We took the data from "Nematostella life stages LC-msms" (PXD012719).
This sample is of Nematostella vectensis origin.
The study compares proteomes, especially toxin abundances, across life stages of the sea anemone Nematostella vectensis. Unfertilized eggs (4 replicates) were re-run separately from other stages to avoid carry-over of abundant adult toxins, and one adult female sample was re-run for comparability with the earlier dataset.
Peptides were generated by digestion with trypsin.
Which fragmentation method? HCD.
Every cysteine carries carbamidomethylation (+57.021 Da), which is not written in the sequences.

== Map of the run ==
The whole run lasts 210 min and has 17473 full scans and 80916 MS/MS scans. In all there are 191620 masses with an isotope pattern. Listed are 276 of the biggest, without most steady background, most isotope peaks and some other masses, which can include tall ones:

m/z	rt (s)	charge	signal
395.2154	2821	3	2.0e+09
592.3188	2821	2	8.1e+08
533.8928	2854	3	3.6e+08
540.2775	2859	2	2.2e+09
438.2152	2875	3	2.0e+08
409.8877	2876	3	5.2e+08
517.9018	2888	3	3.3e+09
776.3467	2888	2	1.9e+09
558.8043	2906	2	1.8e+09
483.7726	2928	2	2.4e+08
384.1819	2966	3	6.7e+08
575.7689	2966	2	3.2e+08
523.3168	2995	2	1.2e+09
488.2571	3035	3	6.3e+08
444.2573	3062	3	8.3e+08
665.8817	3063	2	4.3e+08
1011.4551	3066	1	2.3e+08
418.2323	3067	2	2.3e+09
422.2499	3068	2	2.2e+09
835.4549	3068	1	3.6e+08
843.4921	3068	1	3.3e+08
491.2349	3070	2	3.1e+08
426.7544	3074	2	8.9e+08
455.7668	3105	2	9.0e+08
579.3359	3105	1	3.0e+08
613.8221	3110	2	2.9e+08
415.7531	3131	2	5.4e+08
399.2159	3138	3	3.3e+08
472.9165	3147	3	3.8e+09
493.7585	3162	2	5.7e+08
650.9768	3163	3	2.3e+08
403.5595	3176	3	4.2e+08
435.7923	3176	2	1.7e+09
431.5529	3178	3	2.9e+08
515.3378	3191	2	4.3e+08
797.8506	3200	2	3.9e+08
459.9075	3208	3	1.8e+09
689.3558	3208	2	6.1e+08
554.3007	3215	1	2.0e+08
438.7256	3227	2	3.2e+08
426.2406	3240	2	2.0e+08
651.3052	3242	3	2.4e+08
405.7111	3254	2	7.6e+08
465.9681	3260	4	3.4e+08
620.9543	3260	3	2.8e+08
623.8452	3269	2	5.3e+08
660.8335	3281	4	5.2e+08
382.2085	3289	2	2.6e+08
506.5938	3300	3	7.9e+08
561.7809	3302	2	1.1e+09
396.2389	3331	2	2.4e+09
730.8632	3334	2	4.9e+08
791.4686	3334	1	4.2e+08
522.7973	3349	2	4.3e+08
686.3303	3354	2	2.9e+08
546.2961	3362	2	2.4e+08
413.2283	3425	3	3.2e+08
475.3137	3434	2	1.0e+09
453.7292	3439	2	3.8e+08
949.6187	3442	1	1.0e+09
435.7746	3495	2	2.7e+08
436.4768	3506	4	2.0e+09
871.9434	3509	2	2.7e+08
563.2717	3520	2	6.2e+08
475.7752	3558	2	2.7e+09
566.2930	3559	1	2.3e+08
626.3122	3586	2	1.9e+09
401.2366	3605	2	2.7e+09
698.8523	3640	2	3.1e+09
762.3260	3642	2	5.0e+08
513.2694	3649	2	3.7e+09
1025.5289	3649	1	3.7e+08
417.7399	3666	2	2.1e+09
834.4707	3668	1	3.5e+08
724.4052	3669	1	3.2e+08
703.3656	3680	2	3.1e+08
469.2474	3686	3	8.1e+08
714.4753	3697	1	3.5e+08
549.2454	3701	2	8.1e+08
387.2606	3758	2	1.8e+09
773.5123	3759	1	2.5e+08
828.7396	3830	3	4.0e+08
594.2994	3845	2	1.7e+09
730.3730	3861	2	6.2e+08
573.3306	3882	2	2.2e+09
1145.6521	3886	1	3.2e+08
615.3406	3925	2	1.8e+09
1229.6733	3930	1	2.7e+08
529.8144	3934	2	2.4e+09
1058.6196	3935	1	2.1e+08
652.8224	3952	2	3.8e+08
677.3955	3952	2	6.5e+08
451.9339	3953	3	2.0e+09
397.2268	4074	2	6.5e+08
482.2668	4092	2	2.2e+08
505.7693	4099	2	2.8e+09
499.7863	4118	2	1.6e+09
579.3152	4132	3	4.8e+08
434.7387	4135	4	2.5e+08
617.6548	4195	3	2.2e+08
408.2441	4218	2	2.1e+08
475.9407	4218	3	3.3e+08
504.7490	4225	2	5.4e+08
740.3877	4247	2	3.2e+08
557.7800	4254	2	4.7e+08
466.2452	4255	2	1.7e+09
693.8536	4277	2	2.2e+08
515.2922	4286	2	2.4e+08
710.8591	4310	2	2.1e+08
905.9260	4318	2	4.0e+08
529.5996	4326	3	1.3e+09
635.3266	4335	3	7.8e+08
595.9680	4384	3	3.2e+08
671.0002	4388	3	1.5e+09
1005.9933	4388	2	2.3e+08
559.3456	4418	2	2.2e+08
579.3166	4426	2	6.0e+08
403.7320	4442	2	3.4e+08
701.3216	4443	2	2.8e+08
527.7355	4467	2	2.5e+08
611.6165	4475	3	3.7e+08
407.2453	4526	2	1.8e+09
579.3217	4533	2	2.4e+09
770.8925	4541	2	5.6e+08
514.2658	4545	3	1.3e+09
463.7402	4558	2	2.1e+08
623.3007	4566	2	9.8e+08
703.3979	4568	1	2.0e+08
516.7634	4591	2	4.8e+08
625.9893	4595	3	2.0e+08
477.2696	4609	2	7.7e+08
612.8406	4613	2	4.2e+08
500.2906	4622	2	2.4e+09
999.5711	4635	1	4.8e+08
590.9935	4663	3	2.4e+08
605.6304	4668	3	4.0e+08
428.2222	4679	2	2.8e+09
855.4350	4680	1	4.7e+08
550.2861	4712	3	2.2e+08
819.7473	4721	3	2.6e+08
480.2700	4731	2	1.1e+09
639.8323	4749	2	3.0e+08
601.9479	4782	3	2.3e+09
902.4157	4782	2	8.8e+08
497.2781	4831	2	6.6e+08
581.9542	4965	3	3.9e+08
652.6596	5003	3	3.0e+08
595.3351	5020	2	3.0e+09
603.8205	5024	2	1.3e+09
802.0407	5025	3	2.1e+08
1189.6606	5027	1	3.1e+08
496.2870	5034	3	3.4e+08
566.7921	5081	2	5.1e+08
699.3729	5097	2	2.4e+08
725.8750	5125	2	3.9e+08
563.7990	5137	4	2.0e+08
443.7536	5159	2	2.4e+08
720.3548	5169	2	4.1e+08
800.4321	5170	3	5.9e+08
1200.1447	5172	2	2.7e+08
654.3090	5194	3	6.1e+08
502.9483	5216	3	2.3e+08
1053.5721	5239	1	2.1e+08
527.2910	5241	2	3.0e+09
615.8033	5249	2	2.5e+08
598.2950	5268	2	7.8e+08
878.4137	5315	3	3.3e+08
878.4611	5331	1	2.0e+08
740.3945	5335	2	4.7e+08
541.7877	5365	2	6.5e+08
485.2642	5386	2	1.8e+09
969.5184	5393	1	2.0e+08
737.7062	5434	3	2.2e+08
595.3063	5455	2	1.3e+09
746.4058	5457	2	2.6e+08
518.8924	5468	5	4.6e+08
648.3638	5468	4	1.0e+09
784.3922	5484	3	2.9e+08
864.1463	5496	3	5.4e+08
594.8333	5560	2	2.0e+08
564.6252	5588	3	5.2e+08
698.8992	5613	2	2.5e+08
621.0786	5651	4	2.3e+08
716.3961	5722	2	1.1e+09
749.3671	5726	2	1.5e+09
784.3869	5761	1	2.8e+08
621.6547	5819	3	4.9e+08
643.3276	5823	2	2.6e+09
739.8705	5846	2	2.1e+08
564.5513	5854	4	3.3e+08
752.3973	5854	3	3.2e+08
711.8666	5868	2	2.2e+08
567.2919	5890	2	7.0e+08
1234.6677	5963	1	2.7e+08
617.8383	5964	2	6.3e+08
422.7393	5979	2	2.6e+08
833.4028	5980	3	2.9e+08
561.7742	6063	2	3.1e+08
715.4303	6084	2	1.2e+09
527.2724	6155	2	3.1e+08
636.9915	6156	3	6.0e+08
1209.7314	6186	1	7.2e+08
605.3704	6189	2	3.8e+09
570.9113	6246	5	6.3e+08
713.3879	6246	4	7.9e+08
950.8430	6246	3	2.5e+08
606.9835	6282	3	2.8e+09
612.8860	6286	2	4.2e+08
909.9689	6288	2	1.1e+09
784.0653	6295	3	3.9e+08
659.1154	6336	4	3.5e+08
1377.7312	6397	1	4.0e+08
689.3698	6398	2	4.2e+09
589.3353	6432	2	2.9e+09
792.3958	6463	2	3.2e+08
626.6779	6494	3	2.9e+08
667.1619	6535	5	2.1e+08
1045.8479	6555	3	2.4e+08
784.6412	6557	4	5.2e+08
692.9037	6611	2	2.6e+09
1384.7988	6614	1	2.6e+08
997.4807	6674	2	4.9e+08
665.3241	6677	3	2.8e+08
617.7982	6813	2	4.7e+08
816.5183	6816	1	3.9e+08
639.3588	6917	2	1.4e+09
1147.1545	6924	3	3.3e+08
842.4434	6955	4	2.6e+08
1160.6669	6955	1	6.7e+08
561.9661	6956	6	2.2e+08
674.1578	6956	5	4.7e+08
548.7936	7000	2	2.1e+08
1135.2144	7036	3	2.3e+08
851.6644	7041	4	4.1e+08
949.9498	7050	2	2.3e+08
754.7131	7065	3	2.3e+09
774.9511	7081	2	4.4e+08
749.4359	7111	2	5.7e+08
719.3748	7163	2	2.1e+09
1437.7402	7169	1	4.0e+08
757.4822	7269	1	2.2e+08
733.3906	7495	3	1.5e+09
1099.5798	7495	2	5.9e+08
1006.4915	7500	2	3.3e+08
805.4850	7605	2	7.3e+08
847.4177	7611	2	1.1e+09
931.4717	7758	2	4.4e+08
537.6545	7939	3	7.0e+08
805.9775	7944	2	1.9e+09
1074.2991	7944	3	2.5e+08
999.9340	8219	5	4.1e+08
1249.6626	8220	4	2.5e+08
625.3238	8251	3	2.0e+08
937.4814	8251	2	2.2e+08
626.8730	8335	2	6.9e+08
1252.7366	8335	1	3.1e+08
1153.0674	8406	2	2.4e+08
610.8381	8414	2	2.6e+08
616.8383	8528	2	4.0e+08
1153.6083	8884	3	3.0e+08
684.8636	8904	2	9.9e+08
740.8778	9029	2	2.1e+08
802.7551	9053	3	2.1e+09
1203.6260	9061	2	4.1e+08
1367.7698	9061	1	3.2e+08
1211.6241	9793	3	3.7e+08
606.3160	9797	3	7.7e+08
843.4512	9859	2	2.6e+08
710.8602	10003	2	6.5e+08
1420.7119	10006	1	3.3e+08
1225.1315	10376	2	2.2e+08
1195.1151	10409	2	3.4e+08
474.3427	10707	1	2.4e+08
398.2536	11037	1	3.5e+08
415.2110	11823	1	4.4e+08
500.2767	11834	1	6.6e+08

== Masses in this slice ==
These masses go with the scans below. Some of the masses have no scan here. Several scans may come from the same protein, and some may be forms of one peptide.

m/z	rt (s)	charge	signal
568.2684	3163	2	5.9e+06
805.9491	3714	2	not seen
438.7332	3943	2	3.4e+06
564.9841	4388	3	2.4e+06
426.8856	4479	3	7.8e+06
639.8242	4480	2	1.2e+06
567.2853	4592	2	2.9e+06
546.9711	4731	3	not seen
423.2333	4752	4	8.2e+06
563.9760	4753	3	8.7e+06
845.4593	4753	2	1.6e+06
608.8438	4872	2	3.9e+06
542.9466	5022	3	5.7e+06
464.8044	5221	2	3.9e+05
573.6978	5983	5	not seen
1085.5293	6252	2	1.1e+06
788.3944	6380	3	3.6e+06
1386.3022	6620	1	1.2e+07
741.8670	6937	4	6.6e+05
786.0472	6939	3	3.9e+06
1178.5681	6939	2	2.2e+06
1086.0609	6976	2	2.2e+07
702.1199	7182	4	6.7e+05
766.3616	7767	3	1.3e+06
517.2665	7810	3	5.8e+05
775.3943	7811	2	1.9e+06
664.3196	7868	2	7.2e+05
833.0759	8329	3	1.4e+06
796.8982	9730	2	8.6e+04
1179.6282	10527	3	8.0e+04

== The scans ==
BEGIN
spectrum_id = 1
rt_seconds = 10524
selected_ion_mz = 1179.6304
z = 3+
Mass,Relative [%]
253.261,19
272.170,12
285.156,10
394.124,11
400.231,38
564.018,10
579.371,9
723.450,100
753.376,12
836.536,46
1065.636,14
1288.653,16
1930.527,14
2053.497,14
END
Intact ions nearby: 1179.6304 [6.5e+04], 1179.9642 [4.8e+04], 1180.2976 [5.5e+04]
What it could be: {"QSNIVEVLEEFPSVNVEAEMLLTQLPLLQPR at M+1": "55%"}
Peak identities: y2 = 272.170, y3 = 400.231, y6 = 723.450, b7-NH3 = 753.376, y7 = 836.536, y9 = 1065.636, b11 = 1288.653

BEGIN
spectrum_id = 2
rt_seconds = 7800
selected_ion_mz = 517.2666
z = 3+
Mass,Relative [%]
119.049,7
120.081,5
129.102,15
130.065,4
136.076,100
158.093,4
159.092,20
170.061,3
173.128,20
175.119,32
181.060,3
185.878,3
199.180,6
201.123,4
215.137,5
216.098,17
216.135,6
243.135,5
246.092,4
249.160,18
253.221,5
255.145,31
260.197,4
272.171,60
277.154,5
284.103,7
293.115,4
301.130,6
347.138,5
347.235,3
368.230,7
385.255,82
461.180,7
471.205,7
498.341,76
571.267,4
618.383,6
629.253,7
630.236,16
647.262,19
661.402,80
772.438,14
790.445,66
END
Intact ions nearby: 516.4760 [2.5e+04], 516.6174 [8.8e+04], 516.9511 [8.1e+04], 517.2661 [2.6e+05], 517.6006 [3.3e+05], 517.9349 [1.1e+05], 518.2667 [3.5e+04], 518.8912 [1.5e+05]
What it could be: {"WNTNMLEYILPR": "99%"}
Peak identities: immonium Y = 136.076, y1-NH3 = 158.093, immonium W = 159.092, y1 = 175.119, int NT = 216.098, int LE = 243.135, int NM = 246.092, int YI-CO = 249.160, y2-NH3 = 255.145, y2 = 272.171, int YI = 277.154, b2-NH3 = 284.103, int EY = 293.115, b2 = 301.130, int TNM = 347.138, y3-NH3 = 368.230, y3 = 385.255, int NTNM = 461.180, y4 = 498.341, b5-H2O = 629.253, b5-NH3 = 630.236, b5 = 647.262, y5 = 661.402, y6-H2O = 772.438, y6 = 790.445

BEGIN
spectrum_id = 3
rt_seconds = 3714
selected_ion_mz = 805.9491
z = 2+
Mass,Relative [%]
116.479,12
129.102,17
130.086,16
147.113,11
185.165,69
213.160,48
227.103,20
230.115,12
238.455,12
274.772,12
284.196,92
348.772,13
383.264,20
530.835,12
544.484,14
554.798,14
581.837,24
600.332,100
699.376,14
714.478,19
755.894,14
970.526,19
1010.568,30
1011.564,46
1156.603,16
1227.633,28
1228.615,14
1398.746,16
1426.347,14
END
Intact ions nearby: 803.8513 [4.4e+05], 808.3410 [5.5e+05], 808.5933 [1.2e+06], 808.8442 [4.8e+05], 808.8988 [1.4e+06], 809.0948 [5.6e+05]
What it could be: {"VIAVAADVRDPEQVK at M+1": "99%"}
Peak identities: y1-H2O = 129.102, y1-NH3 = 130.086, y1 = 147.113, a2 = 185.165, b2 = 213.160, int PE = 227.103, b3 = 284.196, b4 = 383.264, y5 = 600.332, y13++ = 699.376, y8 = 970.526, b10 = 1010.568, b10 13C = 1011.564, y10 = 1156.603, y11 = 1227.633

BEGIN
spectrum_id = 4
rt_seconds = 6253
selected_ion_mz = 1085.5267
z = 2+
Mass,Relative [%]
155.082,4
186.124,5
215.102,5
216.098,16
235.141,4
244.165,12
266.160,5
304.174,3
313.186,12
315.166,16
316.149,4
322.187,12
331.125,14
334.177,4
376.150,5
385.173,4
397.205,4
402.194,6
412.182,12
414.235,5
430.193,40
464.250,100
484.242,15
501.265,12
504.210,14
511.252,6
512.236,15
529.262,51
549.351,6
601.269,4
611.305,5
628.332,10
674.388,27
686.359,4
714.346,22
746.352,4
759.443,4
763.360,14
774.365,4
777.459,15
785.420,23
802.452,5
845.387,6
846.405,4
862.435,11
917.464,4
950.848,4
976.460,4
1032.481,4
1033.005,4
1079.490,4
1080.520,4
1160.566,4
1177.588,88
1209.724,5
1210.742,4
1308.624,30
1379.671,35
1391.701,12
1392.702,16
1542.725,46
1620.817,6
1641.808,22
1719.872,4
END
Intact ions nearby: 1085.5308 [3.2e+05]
What it could be: {"VDTNVVYAMPYDQPIPGYK": "99%"}
Peak identities: int PG = 155.082, b2 = 215.102, int TN = 216.098, int NVV = 313.186, int TNV = 315.166, b3 = 316.149, int DTN = 331.125, int VYA = 334.177, int PYD = 376.150, b4-H2O = 412.182, int TNVV = 414.235, b4 = 430.193, y4 = 464.250, a5 = 501.265, int PYDQ = 504.210, b5-H2O = 511.252, b5-NH3 = 512.236, b5 = 529.262, b6-NH3 = 611.305, b6 = 628.332, y6 = 674.388, int PYDQPI = 714.346, y13-NH3++ = 763.360, b7-NH3 = 774.365, y7-NH3 = 785.420, y7 = 802.452, b8 = 862.435, y8 = 917.464, b9-NH3 = 976.460, y9 = 1080.520, y10-NH3 = 1160.566, y10 = 1177.588, y11 = 1308.624, y12 = 1379.671, y13 = 1542.725, y14 = 1641.808

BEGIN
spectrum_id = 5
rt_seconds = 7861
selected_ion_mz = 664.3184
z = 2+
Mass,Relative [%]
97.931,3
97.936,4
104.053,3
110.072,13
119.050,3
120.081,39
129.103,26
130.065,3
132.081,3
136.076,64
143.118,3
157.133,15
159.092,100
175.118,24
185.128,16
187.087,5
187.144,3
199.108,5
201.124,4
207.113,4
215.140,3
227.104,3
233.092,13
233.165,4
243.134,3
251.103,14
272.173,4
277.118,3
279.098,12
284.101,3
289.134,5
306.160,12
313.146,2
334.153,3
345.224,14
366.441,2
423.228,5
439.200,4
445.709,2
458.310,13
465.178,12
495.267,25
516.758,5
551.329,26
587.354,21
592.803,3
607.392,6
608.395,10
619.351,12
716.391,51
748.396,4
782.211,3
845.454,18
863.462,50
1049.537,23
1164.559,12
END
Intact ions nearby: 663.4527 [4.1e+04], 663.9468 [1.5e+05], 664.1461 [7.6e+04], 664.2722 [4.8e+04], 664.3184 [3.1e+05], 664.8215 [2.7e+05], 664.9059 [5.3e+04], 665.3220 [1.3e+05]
What it could be: {"YDWFEELGLR": "99%"}
Peak identities: immonium F = 120.081, immonium Y = 136.076, immonium W = 159.092, y1 = 175.118, int EL-CO = 215.140, int EL = 243.134, a2 = 251.103, int FE = 277.118, b2 = 279.098, int WF-CO = 306.160, int WF = 334.153, y3 = 345.224, y7-H2O++ = 423.228, y4 = 458.310, b3 = 465.178, y8-NH3++ = 516.758, y5 = 587.354, y6 = 716.391, y7-H2O = 845.454, y7 = 863.462, y8 = 1049.537, y9 = 1164.559

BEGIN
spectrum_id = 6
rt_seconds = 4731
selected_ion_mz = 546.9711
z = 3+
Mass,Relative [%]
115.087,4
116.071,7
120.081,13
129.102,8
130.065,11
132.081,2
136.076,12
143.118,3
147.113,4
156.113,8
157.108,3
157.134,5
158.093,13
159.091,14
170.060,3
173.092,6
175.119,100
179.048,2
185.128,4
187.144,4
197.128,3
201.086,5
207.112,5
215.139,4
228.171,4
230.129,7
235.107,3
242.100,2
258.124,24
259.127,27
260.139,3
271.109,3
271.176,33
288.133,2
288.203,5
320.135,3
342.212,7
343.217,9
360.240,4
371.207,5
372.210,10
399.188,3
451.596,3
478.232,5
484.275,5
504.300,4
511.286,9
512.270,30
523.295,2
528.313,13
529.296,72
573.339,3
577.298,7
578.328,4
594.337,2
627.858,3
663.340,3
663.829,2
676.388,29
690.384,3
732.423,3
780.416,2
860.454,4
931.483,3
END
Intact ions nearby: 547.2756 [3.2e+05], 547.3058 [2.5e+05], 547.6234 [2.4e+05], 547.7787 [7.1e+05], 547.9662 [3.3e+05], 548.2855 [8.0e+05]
What it could be: {"WTPVDRLPTPTTVR": "90%"}
Peak identities: y1-H2O = 157.108, y1-NH3 = 158.093, immonium W = 159.091, y1 = 175.119, y4-NH3++ = 230.129, a2 = 260.139, b2 = 288.133, y5 = 573.339, y10++ = 578.328, y11++ = 627.858, y12++ = 676.388

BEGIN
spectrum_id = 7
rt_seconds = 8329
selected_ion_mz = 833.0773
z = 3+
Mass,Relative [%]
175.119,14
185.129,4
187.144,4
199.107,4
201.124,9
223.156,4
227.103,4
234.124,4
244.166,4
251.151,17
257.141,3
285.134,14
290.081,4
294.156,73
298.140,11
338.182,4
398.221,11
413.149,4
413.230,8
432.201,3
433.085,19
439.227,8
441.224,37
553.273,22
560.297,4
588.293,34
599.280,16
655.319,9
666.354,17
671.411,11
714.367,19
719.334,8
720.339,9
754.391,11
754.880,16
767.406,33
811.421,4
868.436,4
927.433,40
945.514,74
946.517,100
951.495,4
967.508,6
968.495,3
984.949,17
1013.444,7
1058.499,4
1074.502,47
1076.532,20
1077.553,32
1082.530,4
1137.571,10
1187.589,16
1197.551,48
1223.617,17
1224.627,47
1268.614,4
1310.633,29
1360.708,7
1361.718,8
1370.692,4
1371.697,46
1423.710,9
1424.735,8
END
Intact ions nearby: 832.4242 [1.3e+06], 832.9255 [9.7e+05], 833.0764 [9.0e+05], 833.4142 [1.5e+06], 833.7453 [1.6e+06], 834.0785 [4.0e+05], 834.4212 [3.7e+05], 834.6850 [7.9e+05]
What it could be: {"IADAFHVNVDDILFCTLNTYR": "99%"}
Peak identities: y1 = 175.119, b2 = 185.129, y2 = 338.182, y3 = 439.227, y4 = 553.273, b11++ = 599.280, b6 = 655.319, y5 = 666.354, b7 = 754.391, y6 = 767.406, b8 = 868.436, y7 = 927.433, b9 = 967.508, y8 = 1074.502, b10 = 1082.530, y9 = 1187.589, b11 = 1197.551, b12 = 1310.633, b13 = 1423.710

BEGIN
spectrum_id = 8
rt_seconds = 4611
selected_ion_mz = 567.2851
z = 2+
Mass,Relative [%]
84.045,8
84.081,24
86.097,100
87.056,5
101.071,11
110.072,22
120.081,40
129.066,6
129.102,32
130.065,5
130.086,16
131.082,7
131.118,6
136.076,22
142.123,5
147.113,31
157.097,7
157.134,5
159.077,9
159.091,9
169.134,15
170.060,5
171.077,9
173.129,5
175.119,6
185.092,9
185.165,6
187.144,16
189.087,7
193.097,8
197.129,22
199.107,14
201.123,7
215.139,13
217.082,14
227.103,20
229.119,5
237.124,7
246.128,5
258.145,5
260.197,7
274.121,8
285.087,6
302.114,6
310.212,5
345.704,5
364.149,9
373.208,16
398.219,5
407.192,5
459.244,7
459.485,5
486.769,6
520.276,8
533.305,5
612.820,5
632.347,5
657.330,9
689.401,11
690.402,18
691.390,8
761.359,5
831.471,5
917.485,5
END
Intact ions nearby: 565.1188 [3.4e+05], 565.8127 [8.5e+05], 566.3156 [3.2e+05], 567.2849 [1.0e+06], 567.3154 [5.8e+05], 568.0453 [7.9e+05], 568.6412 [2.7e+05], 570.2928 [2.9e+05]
What it could be: {"TDFLHFPEK": "99%"}
Peak identities: immonium E-H2O = 84.045, immonium K-NH3 = 84.081, immonium L/I = 86.097, immonium H = 110.072, immonium F = 120.081, y1-H2O = 129.102, y1-NH3 = 130.086, y1 = 147.113, a2 = 189.087, b2 = 217.082, y2-H2O = 258.145, b3 = 364.149, y3 = 373.208, int FLH = 398.219, y7++ = 459.244, y4 = 520.276, y5 = 657.330, b6 = 761.359, y7 = 917.485

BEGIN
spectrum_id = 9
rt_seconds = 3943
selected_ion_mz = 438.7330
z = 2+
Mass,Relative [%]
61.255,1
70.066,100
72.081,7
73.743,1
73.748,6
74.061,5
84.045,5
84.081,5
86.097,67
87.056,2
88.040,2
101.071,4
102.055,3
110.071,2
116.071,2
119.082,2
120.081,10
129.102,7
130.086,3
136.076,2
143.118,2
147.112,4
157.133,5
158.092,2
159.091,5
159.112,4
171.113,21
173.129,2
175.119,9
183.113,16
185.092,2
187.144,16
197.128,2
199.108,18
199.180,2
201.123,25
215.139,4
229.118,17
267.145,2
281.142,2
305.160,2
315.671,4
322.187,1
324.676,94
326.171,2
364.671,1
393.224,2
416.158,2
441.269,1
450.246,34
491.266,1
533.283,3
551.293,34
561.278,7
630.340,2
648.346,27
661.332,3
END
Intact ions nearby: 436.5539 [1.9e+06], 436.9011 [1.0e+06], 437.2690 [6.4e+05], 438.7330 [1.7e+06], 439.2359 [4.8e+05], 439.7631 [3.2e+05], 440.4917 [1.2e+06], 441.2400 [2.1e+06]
What it could be: {"LDPTGAFR": "99%"}
Peak identities: immonium P = 70.066, immonium T = 74.061, immonium L/I = 86.097, immonium D = 88.040, immonium F = 120.081, y1-NH3 = 158.092, int PT-CO = 171.113, y1 = 175.119, int PT = 199.108, a2 = 201.123, b2 = 229.118, y5-H2O++ = 267.145, y2-NH3 = 305.160, y6-H2O++ = 315.671, y2 = 322.187, y6++ = 324.676, b3 = 326.171, y3 = 393.224, y4 = 450.246, y5-H2O = 533.283, y5 = 551.293, y6-H2O = 630.340, y6 = 648.346

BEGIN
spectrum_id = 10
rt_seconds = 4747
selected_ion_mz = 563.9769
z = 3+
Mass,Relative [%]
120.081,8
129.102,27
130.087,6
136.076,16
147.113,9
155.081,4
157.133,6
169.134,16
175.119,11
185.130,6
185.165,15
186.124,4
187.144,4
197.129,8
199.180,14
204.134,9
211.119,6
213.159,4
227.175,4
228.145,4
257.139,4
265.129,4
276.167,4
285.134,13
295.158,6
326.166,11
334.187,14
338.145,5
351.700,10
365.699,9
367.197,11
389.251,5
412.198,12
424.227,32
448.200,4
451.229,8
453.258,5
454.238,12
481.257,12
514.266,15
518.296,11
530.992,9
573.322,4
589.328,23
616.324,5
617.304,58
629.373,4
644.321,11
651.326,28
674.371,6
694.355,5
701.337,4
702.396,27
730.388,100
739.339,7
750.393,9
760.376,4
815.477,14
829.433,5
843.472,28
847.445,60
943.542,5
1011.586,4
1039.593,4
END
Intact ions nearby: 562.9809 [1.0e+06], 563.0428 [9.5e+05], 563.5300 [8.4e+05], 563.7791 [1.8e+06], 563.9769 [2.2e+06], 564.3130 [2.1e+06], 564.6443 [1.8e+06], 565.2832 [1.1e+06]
What it could be: {"ARPEYLIPVHFYGK": "99%"}
Peak identities: immonium F = 120.081, y1-H2O = 129.102, y1-NH3 = 130.087, immonium Y = 136.076, y1 = 147.113, int PV-CO = 169.134, y2-H2O = 186.124, int PV = 197.129, int LI-CO = 199.180, y2 = 204.134, b2-NH3 = 211.119, int LI = 227.175, b2 = 228.145, int HF-CO = 257.139, int HF = 285.134, y5++ = 326.166, int PVH = 334.187, b6++ = 365.699, y3 = 367.197, y7++ = 424.227, int HFY = 448.200, b4 = 454.238, int PVHF = 481.257, y4 = 514.266, b5 = 617.304, int PVHFY = 644.321, y5 = 651.326, int PVHFYG = 701.337, a6 = 702.396, b6 = 730.388, y6 = 750.393, a7 = 815.477, b7 = 843.472, y7 = 847.445, b9 = 1039.593

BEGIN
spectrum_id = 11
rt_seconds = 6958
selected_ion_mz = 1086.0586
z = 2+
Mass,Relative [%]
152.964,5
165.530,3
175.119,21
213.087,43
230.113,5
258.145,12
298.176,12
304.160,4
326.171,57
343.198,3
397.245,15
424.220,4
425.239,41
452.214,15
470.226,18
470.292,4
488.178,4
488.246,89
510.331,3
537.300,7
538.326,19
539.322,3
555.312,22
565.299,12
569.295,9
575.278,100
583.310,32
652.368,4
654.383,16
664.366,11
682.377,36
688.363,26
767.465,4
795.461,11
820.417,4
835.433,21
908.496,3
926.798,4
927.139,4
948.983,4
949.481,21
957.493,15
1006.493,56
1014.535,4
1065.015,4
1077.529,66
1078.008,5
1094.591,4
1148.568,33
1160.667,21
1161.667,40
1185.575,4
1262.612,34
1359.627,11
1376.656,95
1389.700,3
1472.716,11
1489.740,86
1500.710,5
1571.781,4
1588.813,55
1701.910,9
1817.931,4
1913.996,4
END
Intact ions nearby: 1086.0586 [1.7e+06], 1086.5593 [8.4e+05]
What it could be: {"SGLPDIVINNAAGNFISPSER": "99%"}
Peak identities: y1 = 175.119, int PD = 213.087, b3 = 258.145, int ISP = 298.176, y2 = 304.160, int LPD = 326.171, int PDIV = 425.239, b5-H2O = 452.214, b5 = 470.226, y4 = 488.246, int PDIVI = 538.326, a6 = 555.312, b6-H2O = 565.299, y5 = 575.278, b6 = 583.310, int PDIVIN = 652.368, a7 = 654.383, b7-H2O = 664.366, b7 = 682.377, y6 = 688.363, a8 = 767.465, b8 = 795.461, y7 = 835.433, y18-NH3++ = 948.983, y8 = 949.481, y18++ = 957.493, y9 = 1006.493, y10 = 1077.529, b11 = 1094.591, y11 = 1148.568, y12 = 1262.612, y13-NH3 = 1359.627, y13 = 1376.656, y14-NH3 = 1472.716, y14 = 1489.740, y15-NH3 = 1571.781, y15 = 1588.813, y16 = 1701.910

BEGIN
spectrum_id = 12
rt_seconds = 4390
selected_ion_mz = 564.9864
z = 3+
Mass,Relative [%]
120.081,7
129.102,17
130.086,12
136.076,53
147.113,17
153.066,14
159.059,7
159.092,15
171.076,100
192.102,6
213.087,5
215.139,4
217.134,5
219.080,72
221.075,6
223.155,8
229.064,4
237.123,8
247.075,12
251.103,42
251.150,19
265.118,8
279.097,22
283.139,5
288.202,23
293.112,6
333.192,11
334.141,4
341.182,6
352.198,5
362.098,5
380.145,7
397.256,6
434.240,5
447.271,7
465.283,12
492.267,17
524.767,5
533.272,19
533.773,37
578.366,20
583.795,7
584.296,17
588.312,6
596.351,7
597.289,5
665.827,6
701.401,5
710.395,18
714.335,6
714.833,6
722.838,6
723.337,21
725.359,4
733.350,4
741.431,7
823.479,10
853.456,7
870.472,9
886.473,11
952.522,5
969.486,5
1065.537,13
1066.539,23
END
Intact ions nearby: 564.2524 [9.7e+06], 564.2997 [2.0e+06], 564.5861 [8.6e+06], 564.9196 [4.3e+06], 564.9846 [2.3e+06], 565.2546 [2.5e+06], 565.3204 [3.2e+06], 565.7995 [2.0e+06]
What it could be: {"HLTIIYEINAQHLK": "99%"}
Peak identities: y1-H2O = 129.102, y1-NH3 = 130.086, immonium Y = 136.076, y1 = 147.113, a2 = 223.155, b2 = 251.150, b3 = 352.198, y3 = 397.256, b4-H2O = 447.271, b4 = 465.283, b5 = 578.366, y5 = 596.351, y6 = 710.395, b6 = 741.431, y7 = 823.479, b7 = 870.472, y8 = 952.522

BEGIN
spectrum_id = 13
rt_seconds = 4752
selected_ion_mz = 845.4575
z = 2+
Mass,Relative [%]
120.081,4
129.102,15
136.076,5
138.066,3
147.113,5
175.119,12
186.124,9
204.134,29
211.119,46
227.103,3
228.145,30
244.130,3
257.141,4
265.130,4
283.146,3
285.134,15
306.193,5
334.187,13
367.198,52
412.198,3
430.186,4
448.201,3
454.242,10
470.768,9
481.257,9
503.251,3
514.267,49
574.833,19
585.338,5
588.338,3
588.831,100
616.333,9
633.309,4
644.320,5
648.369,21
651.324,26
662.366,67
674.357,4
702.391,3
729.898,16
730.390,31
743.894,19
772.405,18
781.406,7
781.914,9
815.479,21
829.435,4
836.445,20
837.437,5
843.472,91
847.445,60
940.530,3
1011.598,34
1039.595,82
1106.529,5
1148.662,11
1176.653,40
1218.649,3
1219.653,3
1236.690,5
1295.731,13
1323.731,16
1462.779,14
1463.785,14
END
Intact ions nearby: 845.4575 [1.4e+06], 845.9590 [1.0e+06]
The same neutral mass as scan 10, in a different charge state and at about the same time. The peaks in common include scan 10's b7, b9, y1, y2, y3, y4, y5 and y7.
What it could be: {"ARPEYLIPVHFYGK": "99%"}
Peak identities: immonium F = 120.081, y1-H2O = 129.102, immonium Y = 136.076, y1 = 147.113, y2-H2O = 186.124, y2 = 204.134, b2-NH3 = 211.119, int PE = 227.103, b2 = 228.145, int HF-CO = 257.141, int HF = 285.134, int PVH = 334.187, y3 = 367.198, int HFY = 448.201, b4 = 454.242, b8++ = 470.768, int PVHF = 481.257, int PEYL = 503.251, y4 = 514.267, b10++ = 588.831, int PEYLI = 616.333, int PVHFY = 644.320, y5 = 651.324, b11++ = 662.366, y11-H2O++ = 674.357, a6 = 702.391, b6 = 730.390, b12++ = 743.894, b13++ = 772.405, a7 = 815.479, b7 = 843.472, y7 = 847.445, b8 = 940.530, a9 = 1011.598, b9 = 1039.595, a10 = 1148.662, b10 = 1176.653, y10-NH3 = 1219.653, y10 = 1236.690, a11 = 1295.731, b11 = 1323.731, y12 = 1462.779, y12 13C = 1463.785

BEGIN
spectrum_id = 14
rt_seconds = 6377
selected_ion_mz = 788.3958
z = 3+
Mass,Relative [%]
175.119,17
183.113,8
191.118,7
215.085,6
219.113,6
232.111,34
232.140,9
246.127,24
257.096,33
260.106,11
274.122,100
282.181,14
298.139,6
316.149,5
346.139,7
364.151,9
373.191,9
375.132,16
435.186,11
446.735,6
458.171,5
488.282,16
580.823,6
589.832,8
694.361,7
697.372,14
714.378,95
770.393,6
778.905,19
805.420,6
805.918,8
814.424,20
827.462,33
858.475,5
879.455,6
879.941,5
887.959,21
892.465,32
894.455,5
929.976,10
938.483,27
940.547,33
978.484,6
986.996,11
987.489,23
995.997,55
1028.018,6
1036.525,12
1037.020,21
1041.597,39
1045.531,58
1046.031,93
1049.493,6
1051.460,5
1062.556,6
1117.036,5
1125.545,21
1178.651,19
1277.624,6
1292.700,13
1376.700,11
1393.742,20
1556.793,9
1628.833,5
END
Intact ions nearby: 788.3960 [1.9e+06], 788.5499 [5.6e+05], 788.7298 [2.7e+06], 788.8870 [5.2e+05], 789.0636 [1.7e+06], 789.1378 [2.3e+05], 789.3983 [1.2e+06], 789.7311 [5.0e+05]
What it could be: {"ICVDTFAYTNHTLLPEALER": "99%"}
Peak identities: y1 = 175.119, int FA-CO = 191.118, int FA = 219.113, int CV-CO = 232.111, a2 = 246.127, int CV = 260.106, b2 = 274.122, int PEA = 298.139, int VDT = 316.149, int DTF-H2O = 346.139, int DTF = 364.151, b3 = 373.191, int CVD = 375.132, int DTFA = 435.186, y4 = 488.282, y10-H2O++ = 580.823, y10++ = 589.832, y12++ = 697.372, y6 = 714.378, y13-NH3++ = 770.393, y13++ = 778.905, y14-H2O++ = 805.420, y14-NH3++ = 805.918, y14++ = 814.424, y7 = 827.462, y15-NH3++ = 879.455, y15++ = 887.959, y16-NH3++ = 929.976, y16++ = 938.483, y8 = 940.547, y17-H2O++ = 986.996, y17-NH3++ = 987.489, y17++ = 995.997, y18-H2O++ = 1036.525, y18-NH3++ = 1037.020, y9 = 1041.597, y18++ = 1045.531, y18++ 13C = 1046.031, y19-NH3++ = 1117.036, y19++ = 1125.545, y10 = 1178.651, y11 = 1292.700, y12 = 1393.742, y13 = 1556.793

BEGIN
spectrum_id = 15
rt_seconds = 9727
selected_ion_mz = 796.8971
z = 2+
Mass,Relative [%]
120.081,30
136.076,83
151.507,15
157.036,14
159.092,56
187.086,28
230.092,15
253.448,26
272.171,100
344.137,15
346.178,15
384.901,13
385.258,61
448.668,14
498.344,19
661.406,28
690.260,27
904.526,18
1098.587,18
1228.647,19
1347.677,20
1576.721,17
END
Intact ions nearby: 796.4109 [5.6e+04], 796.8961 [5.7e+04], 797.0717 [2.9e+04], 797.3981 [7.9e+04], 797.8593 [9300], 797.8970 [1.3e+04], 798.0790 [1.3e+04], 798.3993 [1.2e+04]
Relative to scan 2, the neutral mass is about 43.00 Da heavier. Shared peaks include scan 2's y2, y3, y4 and y5. Shifted by that mass: that scan's b2 to 344.137, b5 to 690.260.
What it could be: {"[+43.0058]-WNTNMLEYILPR": "90%"}
Peak identities: immonium Y = 136.076, immonium W = 159.092, b1 = 230.092, y2 = 272.171, b2 = 344.137, y3 = 385.258, y4 = 498.344, y5 = 661.406, b5 = 690.260

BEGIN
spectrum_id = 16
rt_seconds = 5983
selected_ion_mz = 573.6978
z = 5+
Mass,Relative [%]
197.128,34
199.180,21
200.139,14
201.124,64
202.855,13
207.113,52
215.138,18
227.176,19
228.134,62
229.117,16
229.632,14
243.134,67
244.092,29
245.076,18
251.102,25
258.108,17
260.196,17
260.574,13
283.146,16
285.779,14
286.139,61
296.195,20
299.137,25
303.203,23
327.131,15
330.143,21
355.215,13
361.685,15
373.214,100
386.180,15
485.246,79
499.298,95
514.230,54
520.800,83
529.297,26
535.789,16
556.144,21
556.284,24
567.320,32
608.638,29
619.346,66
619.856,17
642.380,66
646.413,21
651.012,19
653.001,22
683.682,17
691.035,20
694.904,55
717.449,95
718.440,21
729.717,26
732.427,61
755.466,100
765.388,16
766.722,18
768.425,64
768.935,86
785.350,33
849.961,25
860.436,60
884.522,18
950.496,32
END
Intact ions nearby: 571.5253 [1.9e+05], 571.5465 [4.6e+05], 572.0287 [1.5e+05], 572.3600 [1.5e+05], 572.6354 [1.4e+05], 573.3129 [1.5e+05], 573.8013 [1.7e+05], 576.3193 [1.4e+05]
What it could be: {"DRNVATTQDYYFALAHTVKDHLVGK at M+2": "90%"}
Peak identities: y3 = 303.203, b3 = 386.180, b4 = 485.246, b5 = 556.284, y10++ = 567.320, y13++ = 694.904, y14++ = 768.425, y15++ = 849.961

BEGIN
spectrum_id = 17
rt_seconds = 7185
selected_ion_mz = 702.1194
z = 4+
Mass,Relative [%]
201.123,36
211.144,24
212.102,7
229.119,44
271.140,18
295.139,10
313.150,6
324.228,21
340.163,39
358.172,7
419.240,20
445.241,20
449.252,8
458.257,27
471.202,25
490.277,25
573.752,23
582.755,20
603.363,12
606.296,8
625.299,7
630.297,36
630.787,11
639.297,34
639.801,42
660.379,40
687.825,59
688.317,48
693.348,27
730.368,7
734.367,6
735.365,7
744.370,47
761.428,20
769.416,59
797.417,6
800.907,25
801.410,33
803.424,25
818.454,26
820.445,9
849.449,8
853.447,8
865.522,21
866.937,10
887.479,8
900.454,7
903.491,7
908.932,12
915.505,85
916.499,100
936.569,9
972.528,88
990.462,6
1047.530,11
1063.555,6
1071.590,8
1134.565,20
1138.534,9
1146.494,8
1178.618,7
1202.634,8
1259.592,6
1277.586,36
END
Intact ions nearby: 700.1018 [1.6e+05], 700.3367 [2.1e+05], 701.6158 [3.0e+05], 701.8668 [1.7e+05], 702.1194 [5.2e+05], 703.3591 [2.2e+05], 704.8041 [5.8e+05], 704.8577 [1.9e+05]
What it could be: {"AHSFHLPDDGSLPIIMVGPGTGIAPFR at M+3": "99%"}
Peak identities: int SL = 201.123, int LP = 211.144, int GPG = 212.102, int GPGT = 313.150, int LPI = 324.228, y3 = 419.240, y9-H2O++ = 449.252, y9++ = 458.257, y4 = 490.277, b11-H2O++ = 573.752, b11++ = 582.755, y5 = 603.363, b12-H2O++ = 630.297, b12++ = 639.297, b12++ 13C = 639.801, y6 = 660.379, b13++ = 687.825, b6 = 693.348, b14-H2O++ = 735.365, b14++ = 744.370, y7 = 761.428, b15++ = 800.907, b15++ 13C = 801.410, y8 = 818.454, y9 = 915.505, y10 = 972.528, y11 = 1071.590, b11-H2O = 1146.494, y12 = 1202.634, b12-H2O = 1259.592, b12 = 1277.586

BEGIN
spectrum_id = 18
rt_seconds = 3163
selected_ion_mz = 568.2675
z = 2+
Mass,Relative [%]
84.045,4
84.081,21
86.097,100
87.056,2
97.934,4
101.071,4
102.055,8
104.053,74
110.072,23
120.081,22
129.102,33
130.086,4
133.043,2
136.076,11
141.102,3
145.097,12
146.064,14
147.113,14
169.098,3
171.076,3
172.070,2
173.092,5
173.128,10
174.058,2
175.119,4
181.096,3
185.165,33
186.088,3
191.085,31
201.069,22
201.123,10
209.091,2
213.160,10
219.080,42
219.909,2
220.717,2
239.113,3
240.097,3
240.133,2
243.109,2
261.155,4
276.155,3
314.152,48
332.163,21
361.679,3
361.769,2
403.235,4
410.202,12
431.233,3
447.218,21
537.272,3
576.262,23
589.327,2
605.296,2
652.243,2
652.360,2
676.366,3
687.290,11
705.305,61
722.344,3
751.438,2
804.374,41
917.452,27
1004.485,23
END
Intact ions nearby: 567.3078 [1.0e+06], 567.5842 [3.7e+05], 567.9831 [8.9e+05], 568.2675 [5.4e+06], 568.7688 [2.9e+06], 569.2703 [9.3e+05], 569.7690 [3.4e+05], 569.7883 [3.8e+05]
What it could be: {"MSLVEEGNEK": "99%"}
Peak identities: immonium E-H2O = 84.045, immonium K-NH3 = 84.081, immonium L/I = 86.097, immonium N = 87.056, immonium E = 102.055, immonium M = 104.053, y1-H2O = 129.102, y1-NH3 = 130.086, y1 = 147.113, int GN = 172.070, int SL-CO = 173.128, int LV-CO = 185.165, a2 = 191.085, b2-H2O = 201.069, int SL = 201.123, int LV = 213.160, b2 = 219.080, y2 = 276.155, b3-H2O = 314.152, b3 = 332.163, a4 = 403.235, b4 = 431.233, y4 = 447.218, y5 = 576.262, y6-H2O = 687.290, y6 = 705.305, y7 = 804.374, y8 = 917.452, y9 = 1004.485

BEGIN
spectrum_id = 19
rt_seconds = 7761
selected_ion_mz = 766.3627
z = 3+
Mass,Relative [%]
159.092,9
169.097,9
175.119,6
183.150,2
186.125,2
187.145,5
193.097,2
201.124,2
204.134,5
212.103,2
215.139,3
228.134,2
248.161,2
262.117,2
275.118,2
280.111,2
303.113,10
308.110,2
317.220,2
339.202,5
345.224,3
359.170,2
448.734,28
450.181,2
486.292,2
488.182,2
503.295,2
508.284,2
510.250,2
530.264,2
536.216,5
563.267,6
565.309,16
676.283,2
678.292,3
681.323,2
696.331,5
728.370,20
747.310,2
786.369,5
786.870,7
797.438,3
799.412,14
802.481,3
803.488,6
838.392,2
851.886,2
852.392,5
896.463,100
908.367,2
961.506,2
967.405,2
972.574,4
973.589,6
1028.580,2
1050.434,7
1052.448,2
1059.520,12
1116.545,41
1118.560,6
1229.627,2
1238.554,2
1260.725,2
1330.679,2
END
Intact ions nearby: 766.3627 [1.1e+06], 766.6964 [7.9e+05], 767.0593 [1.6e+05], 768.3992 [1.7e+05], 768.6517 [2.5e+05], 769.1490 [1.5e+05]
What it could be: {"AACFLDSMATLGYPAYGYGIR": "99%"}
Peak identities: int PA = 169.097, y1 = 175.119, int TL-CO = 187.145, int TL = 215.139, a3 = 275.118, b3 = 303.113, y3 = 345.224, y8++ = 448.734, b4 = 450.181, y4 = 508.284, y9++ = 530.264, int CFLD = 536.216, b5 = 563.267, y5 = 565.309, b6 = 678.292, y6 = 728.370, b7-H2O = 747.310, y7 = 799.412, y8 = 896.463, b9 = 967.405, b10-H2O = 1050.434, y9 = 1059.520, y10 = 1116.545, y11 = 1229.627, b12 = 1238.554, y12 = 1330.679

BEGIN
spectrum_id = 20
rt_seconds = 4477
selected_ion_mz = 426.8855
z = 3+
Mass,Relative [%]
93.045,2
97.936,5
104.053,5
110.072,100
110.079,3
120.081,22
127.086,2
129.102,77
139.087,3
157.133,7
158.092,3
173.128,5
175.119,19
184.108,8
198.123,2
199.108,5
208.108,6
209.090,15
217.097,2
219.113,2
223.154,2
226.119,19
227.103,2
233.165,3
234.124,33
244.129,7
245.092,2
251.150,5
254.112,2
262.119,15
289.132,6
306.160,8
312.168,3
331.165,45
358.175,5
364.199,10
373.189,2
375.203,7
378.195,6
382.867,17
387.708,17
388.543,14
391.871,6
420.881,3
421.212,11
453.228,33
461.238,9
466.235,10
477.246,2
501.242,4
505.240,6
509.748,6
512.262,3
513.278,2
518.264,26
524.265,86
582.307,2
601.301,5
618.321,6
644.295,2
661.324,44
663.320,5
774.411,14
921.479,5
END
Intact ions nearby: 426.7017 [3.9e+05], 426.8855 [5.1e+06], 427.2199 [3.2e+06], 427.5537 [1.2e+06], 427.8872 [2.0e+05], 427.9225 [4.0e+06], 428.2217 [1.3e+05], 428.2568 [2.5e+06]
What it could be: {"DKNFLHAFMR": "99%"}
Peak identities: immonium M = 104.053, immonium H = 110.072, immonium F = 120.081, y1-NH3 = 158.092, y1 = 175.119, int AF = 219.113, int LH-CO = 223.154, b2-H2O = 226.119, b2-NH3 = 227.103, int NF-CO = 234.124, b2 = 244.129, int LH = 251.150, int NF = 262.119, y2-NH3 = 289.132, y2 = 306.160, y5++ = 331.165, b3 = 358.175, int NFL = 375.203, b6++ = 378.195, y6++ = 387.708, y9+++ = 388.543, precursor-H2O+++ = 420.881, precursor-NH3+++ = 421.212, y3 = 453.228, y7++ = 461.238, a4 = 477.246, b4 = 505.240, y8-NH3++ = 509.748, int NFLH = 512.262, y8++ = 518.264, y4 = 524.265, y9++ = 582.307, b5-NH3 = 601.301, b5 = 618.321, y5-NH3 = 644.295, y5 = 661.324, y6 = 774.411, y7 = 921.479

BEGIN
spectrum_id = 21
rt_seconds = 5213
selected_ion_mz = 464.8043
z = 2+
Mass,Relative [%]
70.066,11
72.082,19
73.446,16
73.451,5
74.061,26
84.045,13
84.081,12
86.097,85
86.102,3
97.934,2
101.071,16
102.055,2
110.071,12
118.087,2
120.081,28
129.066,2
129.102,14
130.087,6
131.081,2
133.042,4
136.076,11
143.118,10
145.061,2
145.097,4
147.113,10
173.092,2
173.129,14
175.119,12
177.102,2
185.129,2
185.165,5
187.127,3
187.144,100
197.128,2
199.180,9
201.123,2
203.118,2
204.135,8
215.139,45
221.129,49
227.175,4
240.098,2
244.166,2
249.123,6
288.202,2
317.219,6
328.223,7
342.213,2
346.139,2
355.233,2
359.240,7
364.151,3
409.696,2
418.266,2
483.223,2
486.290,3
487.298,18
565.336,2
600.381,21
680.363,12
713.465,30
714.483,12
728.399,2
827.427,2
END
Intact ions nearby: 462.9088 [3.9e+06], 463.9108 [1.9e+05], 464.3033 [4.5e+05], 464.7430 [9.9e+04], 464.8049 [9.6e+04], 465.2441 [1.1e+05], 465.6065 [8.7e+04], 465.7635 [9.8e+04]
What it could be: {"TLLLQALR at M+1": "99%"}
Peak identities: a1 = 74.061, immonium Q-NH3 = 84.045, immonium L/I = 86.097, immonium Q = 101.071, y1 = 175.119, int AL = 185.129, a2 = 187.144, b2-H2O = 197.128, int LL-CO = 199.180, b2 = 215.139, int LL = 227.175, y2 = 288.202, b3 = 328.223, y3-NH3 = 342.213, int LLQ = 355.233, y3 = 359.240, y4 = 487.298, y5 = 600.381, y6 = 713.465

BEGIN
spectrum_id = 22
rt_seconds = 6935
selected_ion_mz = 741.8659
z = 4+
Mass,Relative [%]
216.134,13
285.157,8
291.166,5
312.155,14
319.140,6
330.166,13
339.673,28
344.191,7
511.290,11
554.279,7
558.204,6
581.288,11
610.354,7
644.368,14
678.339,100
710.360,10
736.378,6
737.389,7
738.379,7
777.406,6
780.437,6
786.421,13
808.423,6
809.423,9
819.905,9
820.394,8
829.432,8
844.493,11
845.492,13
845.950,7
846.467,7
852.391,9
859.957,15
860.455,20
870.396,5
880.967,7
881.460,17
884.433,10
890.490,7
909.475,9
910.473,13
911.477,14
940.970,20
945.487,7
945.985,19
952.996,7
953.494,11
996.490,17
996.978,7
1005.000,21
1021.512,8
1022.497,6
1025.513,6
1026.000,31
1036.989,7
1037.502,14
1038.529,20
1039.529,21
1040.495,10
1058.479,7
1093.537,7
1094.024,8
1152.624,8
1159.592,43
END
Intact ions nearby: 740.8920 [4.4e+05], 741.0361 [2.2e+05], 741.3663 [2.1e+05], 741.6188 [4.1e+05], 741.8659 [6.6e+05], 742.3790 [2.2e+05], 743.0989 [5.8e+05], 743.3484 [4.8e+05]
What it could be: {"GPVHYGVCSTWFNGLKPGDIVPCFVR at M+2": "85%"}
Peak identities: int NGL = 285.157, int FNG = 319.140, y5++ = 339.673, b5 = 554.279, y4 = 581.288, y5 = 678.339, b7 = 710.360, y6 = 777.406, y14++ = 786.421, b8-H2O = 852.391, y15++ = 859.957, y15++ 13C = 860.455, b8 = 870.396, y7 = 890.490, y16++ = 952.996, y16++ 13C = 953.494, b19++ = 1036.989, y18-NH3++ = 1038.529, b10 = 1058.479, b20++ = 1093.537, y10 = 1159.592

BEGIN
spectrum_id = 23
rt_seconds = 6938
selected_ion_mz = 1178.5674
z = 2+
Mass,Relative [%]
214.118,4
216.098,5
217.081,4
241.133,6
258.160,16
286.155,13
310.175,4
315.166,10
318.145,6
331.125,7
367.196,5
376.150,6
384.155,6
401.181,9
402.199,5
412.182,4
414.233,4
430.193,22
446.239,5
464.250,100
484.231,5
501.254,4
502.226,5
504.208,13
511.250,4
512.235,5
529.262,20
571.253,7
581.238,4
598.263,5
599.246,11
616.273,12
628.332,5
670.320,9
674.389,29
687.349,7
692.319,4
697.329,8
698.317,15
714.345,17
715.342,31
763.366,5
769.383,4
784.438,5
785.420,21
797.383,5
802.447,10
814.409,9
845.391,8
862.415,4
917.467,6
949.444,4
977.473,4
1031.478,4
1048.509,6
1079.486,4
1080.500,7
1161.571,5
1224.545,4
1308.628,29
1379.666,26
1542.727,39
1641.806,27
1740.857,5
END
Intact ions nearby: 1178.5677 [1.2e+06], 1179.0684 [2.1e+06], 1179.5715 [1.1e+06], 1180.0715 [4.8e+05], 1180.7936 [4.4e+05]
Relative to scan 4, the neutral mass is about 186.08 Da heavier. The peaks in common include scan 4's y4, y6, y7, y8, y11, y12, y13 and y14. Moved by the same mass: scan 4's b2 to 401.181 (b3 here), b3 to 502.226 (b4 here), b4 to 616.273 (b5 here), b5 to 715.342 (b6 here), b6 to 814.409 (b7 here).
What it could be: {"WVDTNVVYAMPYDQPIPGYK": "99%"}
Peak identities: int NV = 214.118, int TN = 216.098, int DT = 217.081, a2 = 258.160, b2 = 286.155, y2 = 310.175, int TNV = 315.166, int PGY = 318.145, int DTN = 331.125, y3 = 367.196, int PYD = 376.150, b3 = 401.181, int TNVV = 414.233, int VDTN = 430.193, y4-H2O = 446.239, y4 = 464.250, b4 = 502.226, int PYDQ = 504.208, b5-H2O = 598.263, b5-NH3 = 599.246, b5 = 616.273, y6 = 674.389, a6 = 687.349, b6-H2O = 697.329, b6-NH3 = 698.317, int PYDQPI = 714.345, b6 = 715.342, y7-NH3 = 785.420, b7-NH3 = 797.383, y7 = 802.447, b7 = 814.409, y15-NH3++ = 862.415, y8 = 917.467, b8 = 977.473, b9-NH3 = 1031.478, b9 = 1048.509, y11 = 1308.628, y12 = 1379.666, y13 = 1542.727, y14 = 1641.806, y15 = 1740.857

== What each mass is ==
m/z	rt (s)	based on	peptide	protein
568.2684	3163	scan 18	MSLVEEGNEK	Alpha-1,4 glucan phosphorylase (A7SR65)
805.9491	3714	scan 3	VIAVAADVRDPEQVK at M+1	2,4-dienoyl-CoA reductase, mitochondrial (A7SLI5)
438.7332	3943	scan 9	LDPTGAFR	2,4-dienoyl-CoA reductase, mitochondrial (A7SLI5)
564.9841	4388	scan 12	HLTIIYEINAQHLK	Alpha-1,4 glucan phosphorylase (A7SR65)
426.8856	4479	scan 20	DKNFLHAFMR	Alpha-1,4 glucan phosphorylase (A7SR65)
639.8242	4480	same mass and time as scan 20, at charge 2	DKNFLHAFMR	Alpha-1,4 glucan phosphorylase (A7SR65)
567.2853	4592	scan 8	TDFLHFPEK	Alpha-1,4 glucan phosphorylase (A7SR65)
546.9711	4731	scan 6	WTPVDRLPTPTTVR	Nitric oxide synthase (A7SA75)
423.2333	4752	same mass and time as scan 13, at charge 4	ARPEYLIPVHFYGK	Alpha-1,4 glucan phosphorylase (A7SR65)
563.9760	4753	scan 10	ARPEYLIPVHFYGK	Alpha-1,4 glucan phosphorylase (A7SR65)
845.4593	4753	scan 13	ARPEYLIPVHFYGK	Alpha-1,4 glucan phosphorylase (A7SR65)
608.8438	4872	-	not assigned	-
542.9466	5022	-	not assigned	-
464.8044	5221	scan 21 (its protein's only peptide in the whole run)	TLLLQALR at M+1	LisH domain-containing protein ARMC9 (A7S1S2) (rests on one peptide)
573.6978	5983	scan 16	DRNVATTQDYYFALAHTVKDHLVGK at M+2	Alpha-1,4 glucan phosphorylase (A7SR65)
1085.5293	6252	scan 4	VDTNVVYAMPYDQPIPGYK	Alpha-1,4 glucan phosphorylase (A7SR65)
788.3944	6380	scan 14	ICVDTFAYTNHTLLPEALER	Alpha-1,4 glucan phosphorylase (A7SR65)
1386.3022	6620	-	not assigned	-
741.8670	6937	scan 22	GPVHYGVCSTWFNGLKPGDIVPCFVR at M+2	Nitric oxide synthase (A7SA75)
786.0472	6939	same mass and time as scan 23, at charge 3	WVDTNVVYAMPYDQPIPGYK	Alpha-1,4 glucan phosphorylase (A7SR65)
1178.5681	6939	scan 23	WVDTNVVYAMPYDQPIPGYK	Alpha-1,4 glucan phosphorylase (A7SR65)
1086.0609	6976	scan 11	SGLPDIVINNAAGNFISPSER	2,4-dienoyl-CoA reductase, mitochondrial (A7SLI5)
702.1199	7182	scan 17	AHSFHLPDDGSLPIIMVGPGTGIAPFR at M+3	Nitric oxide synthase (A7SA75)
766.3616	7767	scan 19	AACFLDSMATLGYPAYGYGIR	Alpha-1,4 glucan phosphorylase (A7SR65)
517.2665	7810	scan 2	WNTNMLEYILPR	Alpha-1,4 glucan phosphorylase (A7SR65)
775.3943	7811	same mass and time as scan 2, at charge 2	WNTNMLEYILPR	Alpha-1,4 glucan phosphorylase (A7SR65)
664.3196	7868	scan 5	YDWFEELGLR	Nitric oxide synthase (A7SA75)
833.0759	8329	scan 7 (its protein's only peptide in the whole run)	IADAFHVNVDDILFCTLNTYR	PDZ domain-containing protein (A7RTU0) (rests on one peptide)
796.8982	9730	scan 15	[+43.0058]-WNTNMLEYILPR	Alpha-1,4 glucan phosphorylase (A7SR65)
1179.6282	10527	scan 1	QSNIVEVLEEFPSVNVEAEMLLTQLPLLQPR at M+1 (uncertain)	Nitric oxide synthase (A7SA75), if the peptide is right

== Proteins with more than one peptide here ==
- Scans 2, 4, 8, 10, 12, 13, 14, 15, 16, 18, 19, 20 and 23: 11 peptides of Alpha-1,4 glucan phosphorylase (NEMVEDRAFT_v1g246875, A7SR65). These scans cover residues 44-68, 142-162, 195-208, 220-239, 329-337, 372-417, 433-442 and 514-523 of its 796 residues.
- Scans 3, 9 and 11: 3 peptides of 2,4-dienoyl-CoA reductase, mitochondrial (NEMVEDRAFT_v1g235656, A7SLI5). These scans cover residues 108-122, 132-152 and 249-256 of its 332 residues.
- Scans 5, 6, 17 and 22: 4 peptides of Nitric oxide synthase (NEMVEDRAFT_v1g110599, A7SA75). These scans cover residues 280-289, 768-781, 894-919 and 921-947 of its 1118 residues. Scan 1 may belong here too.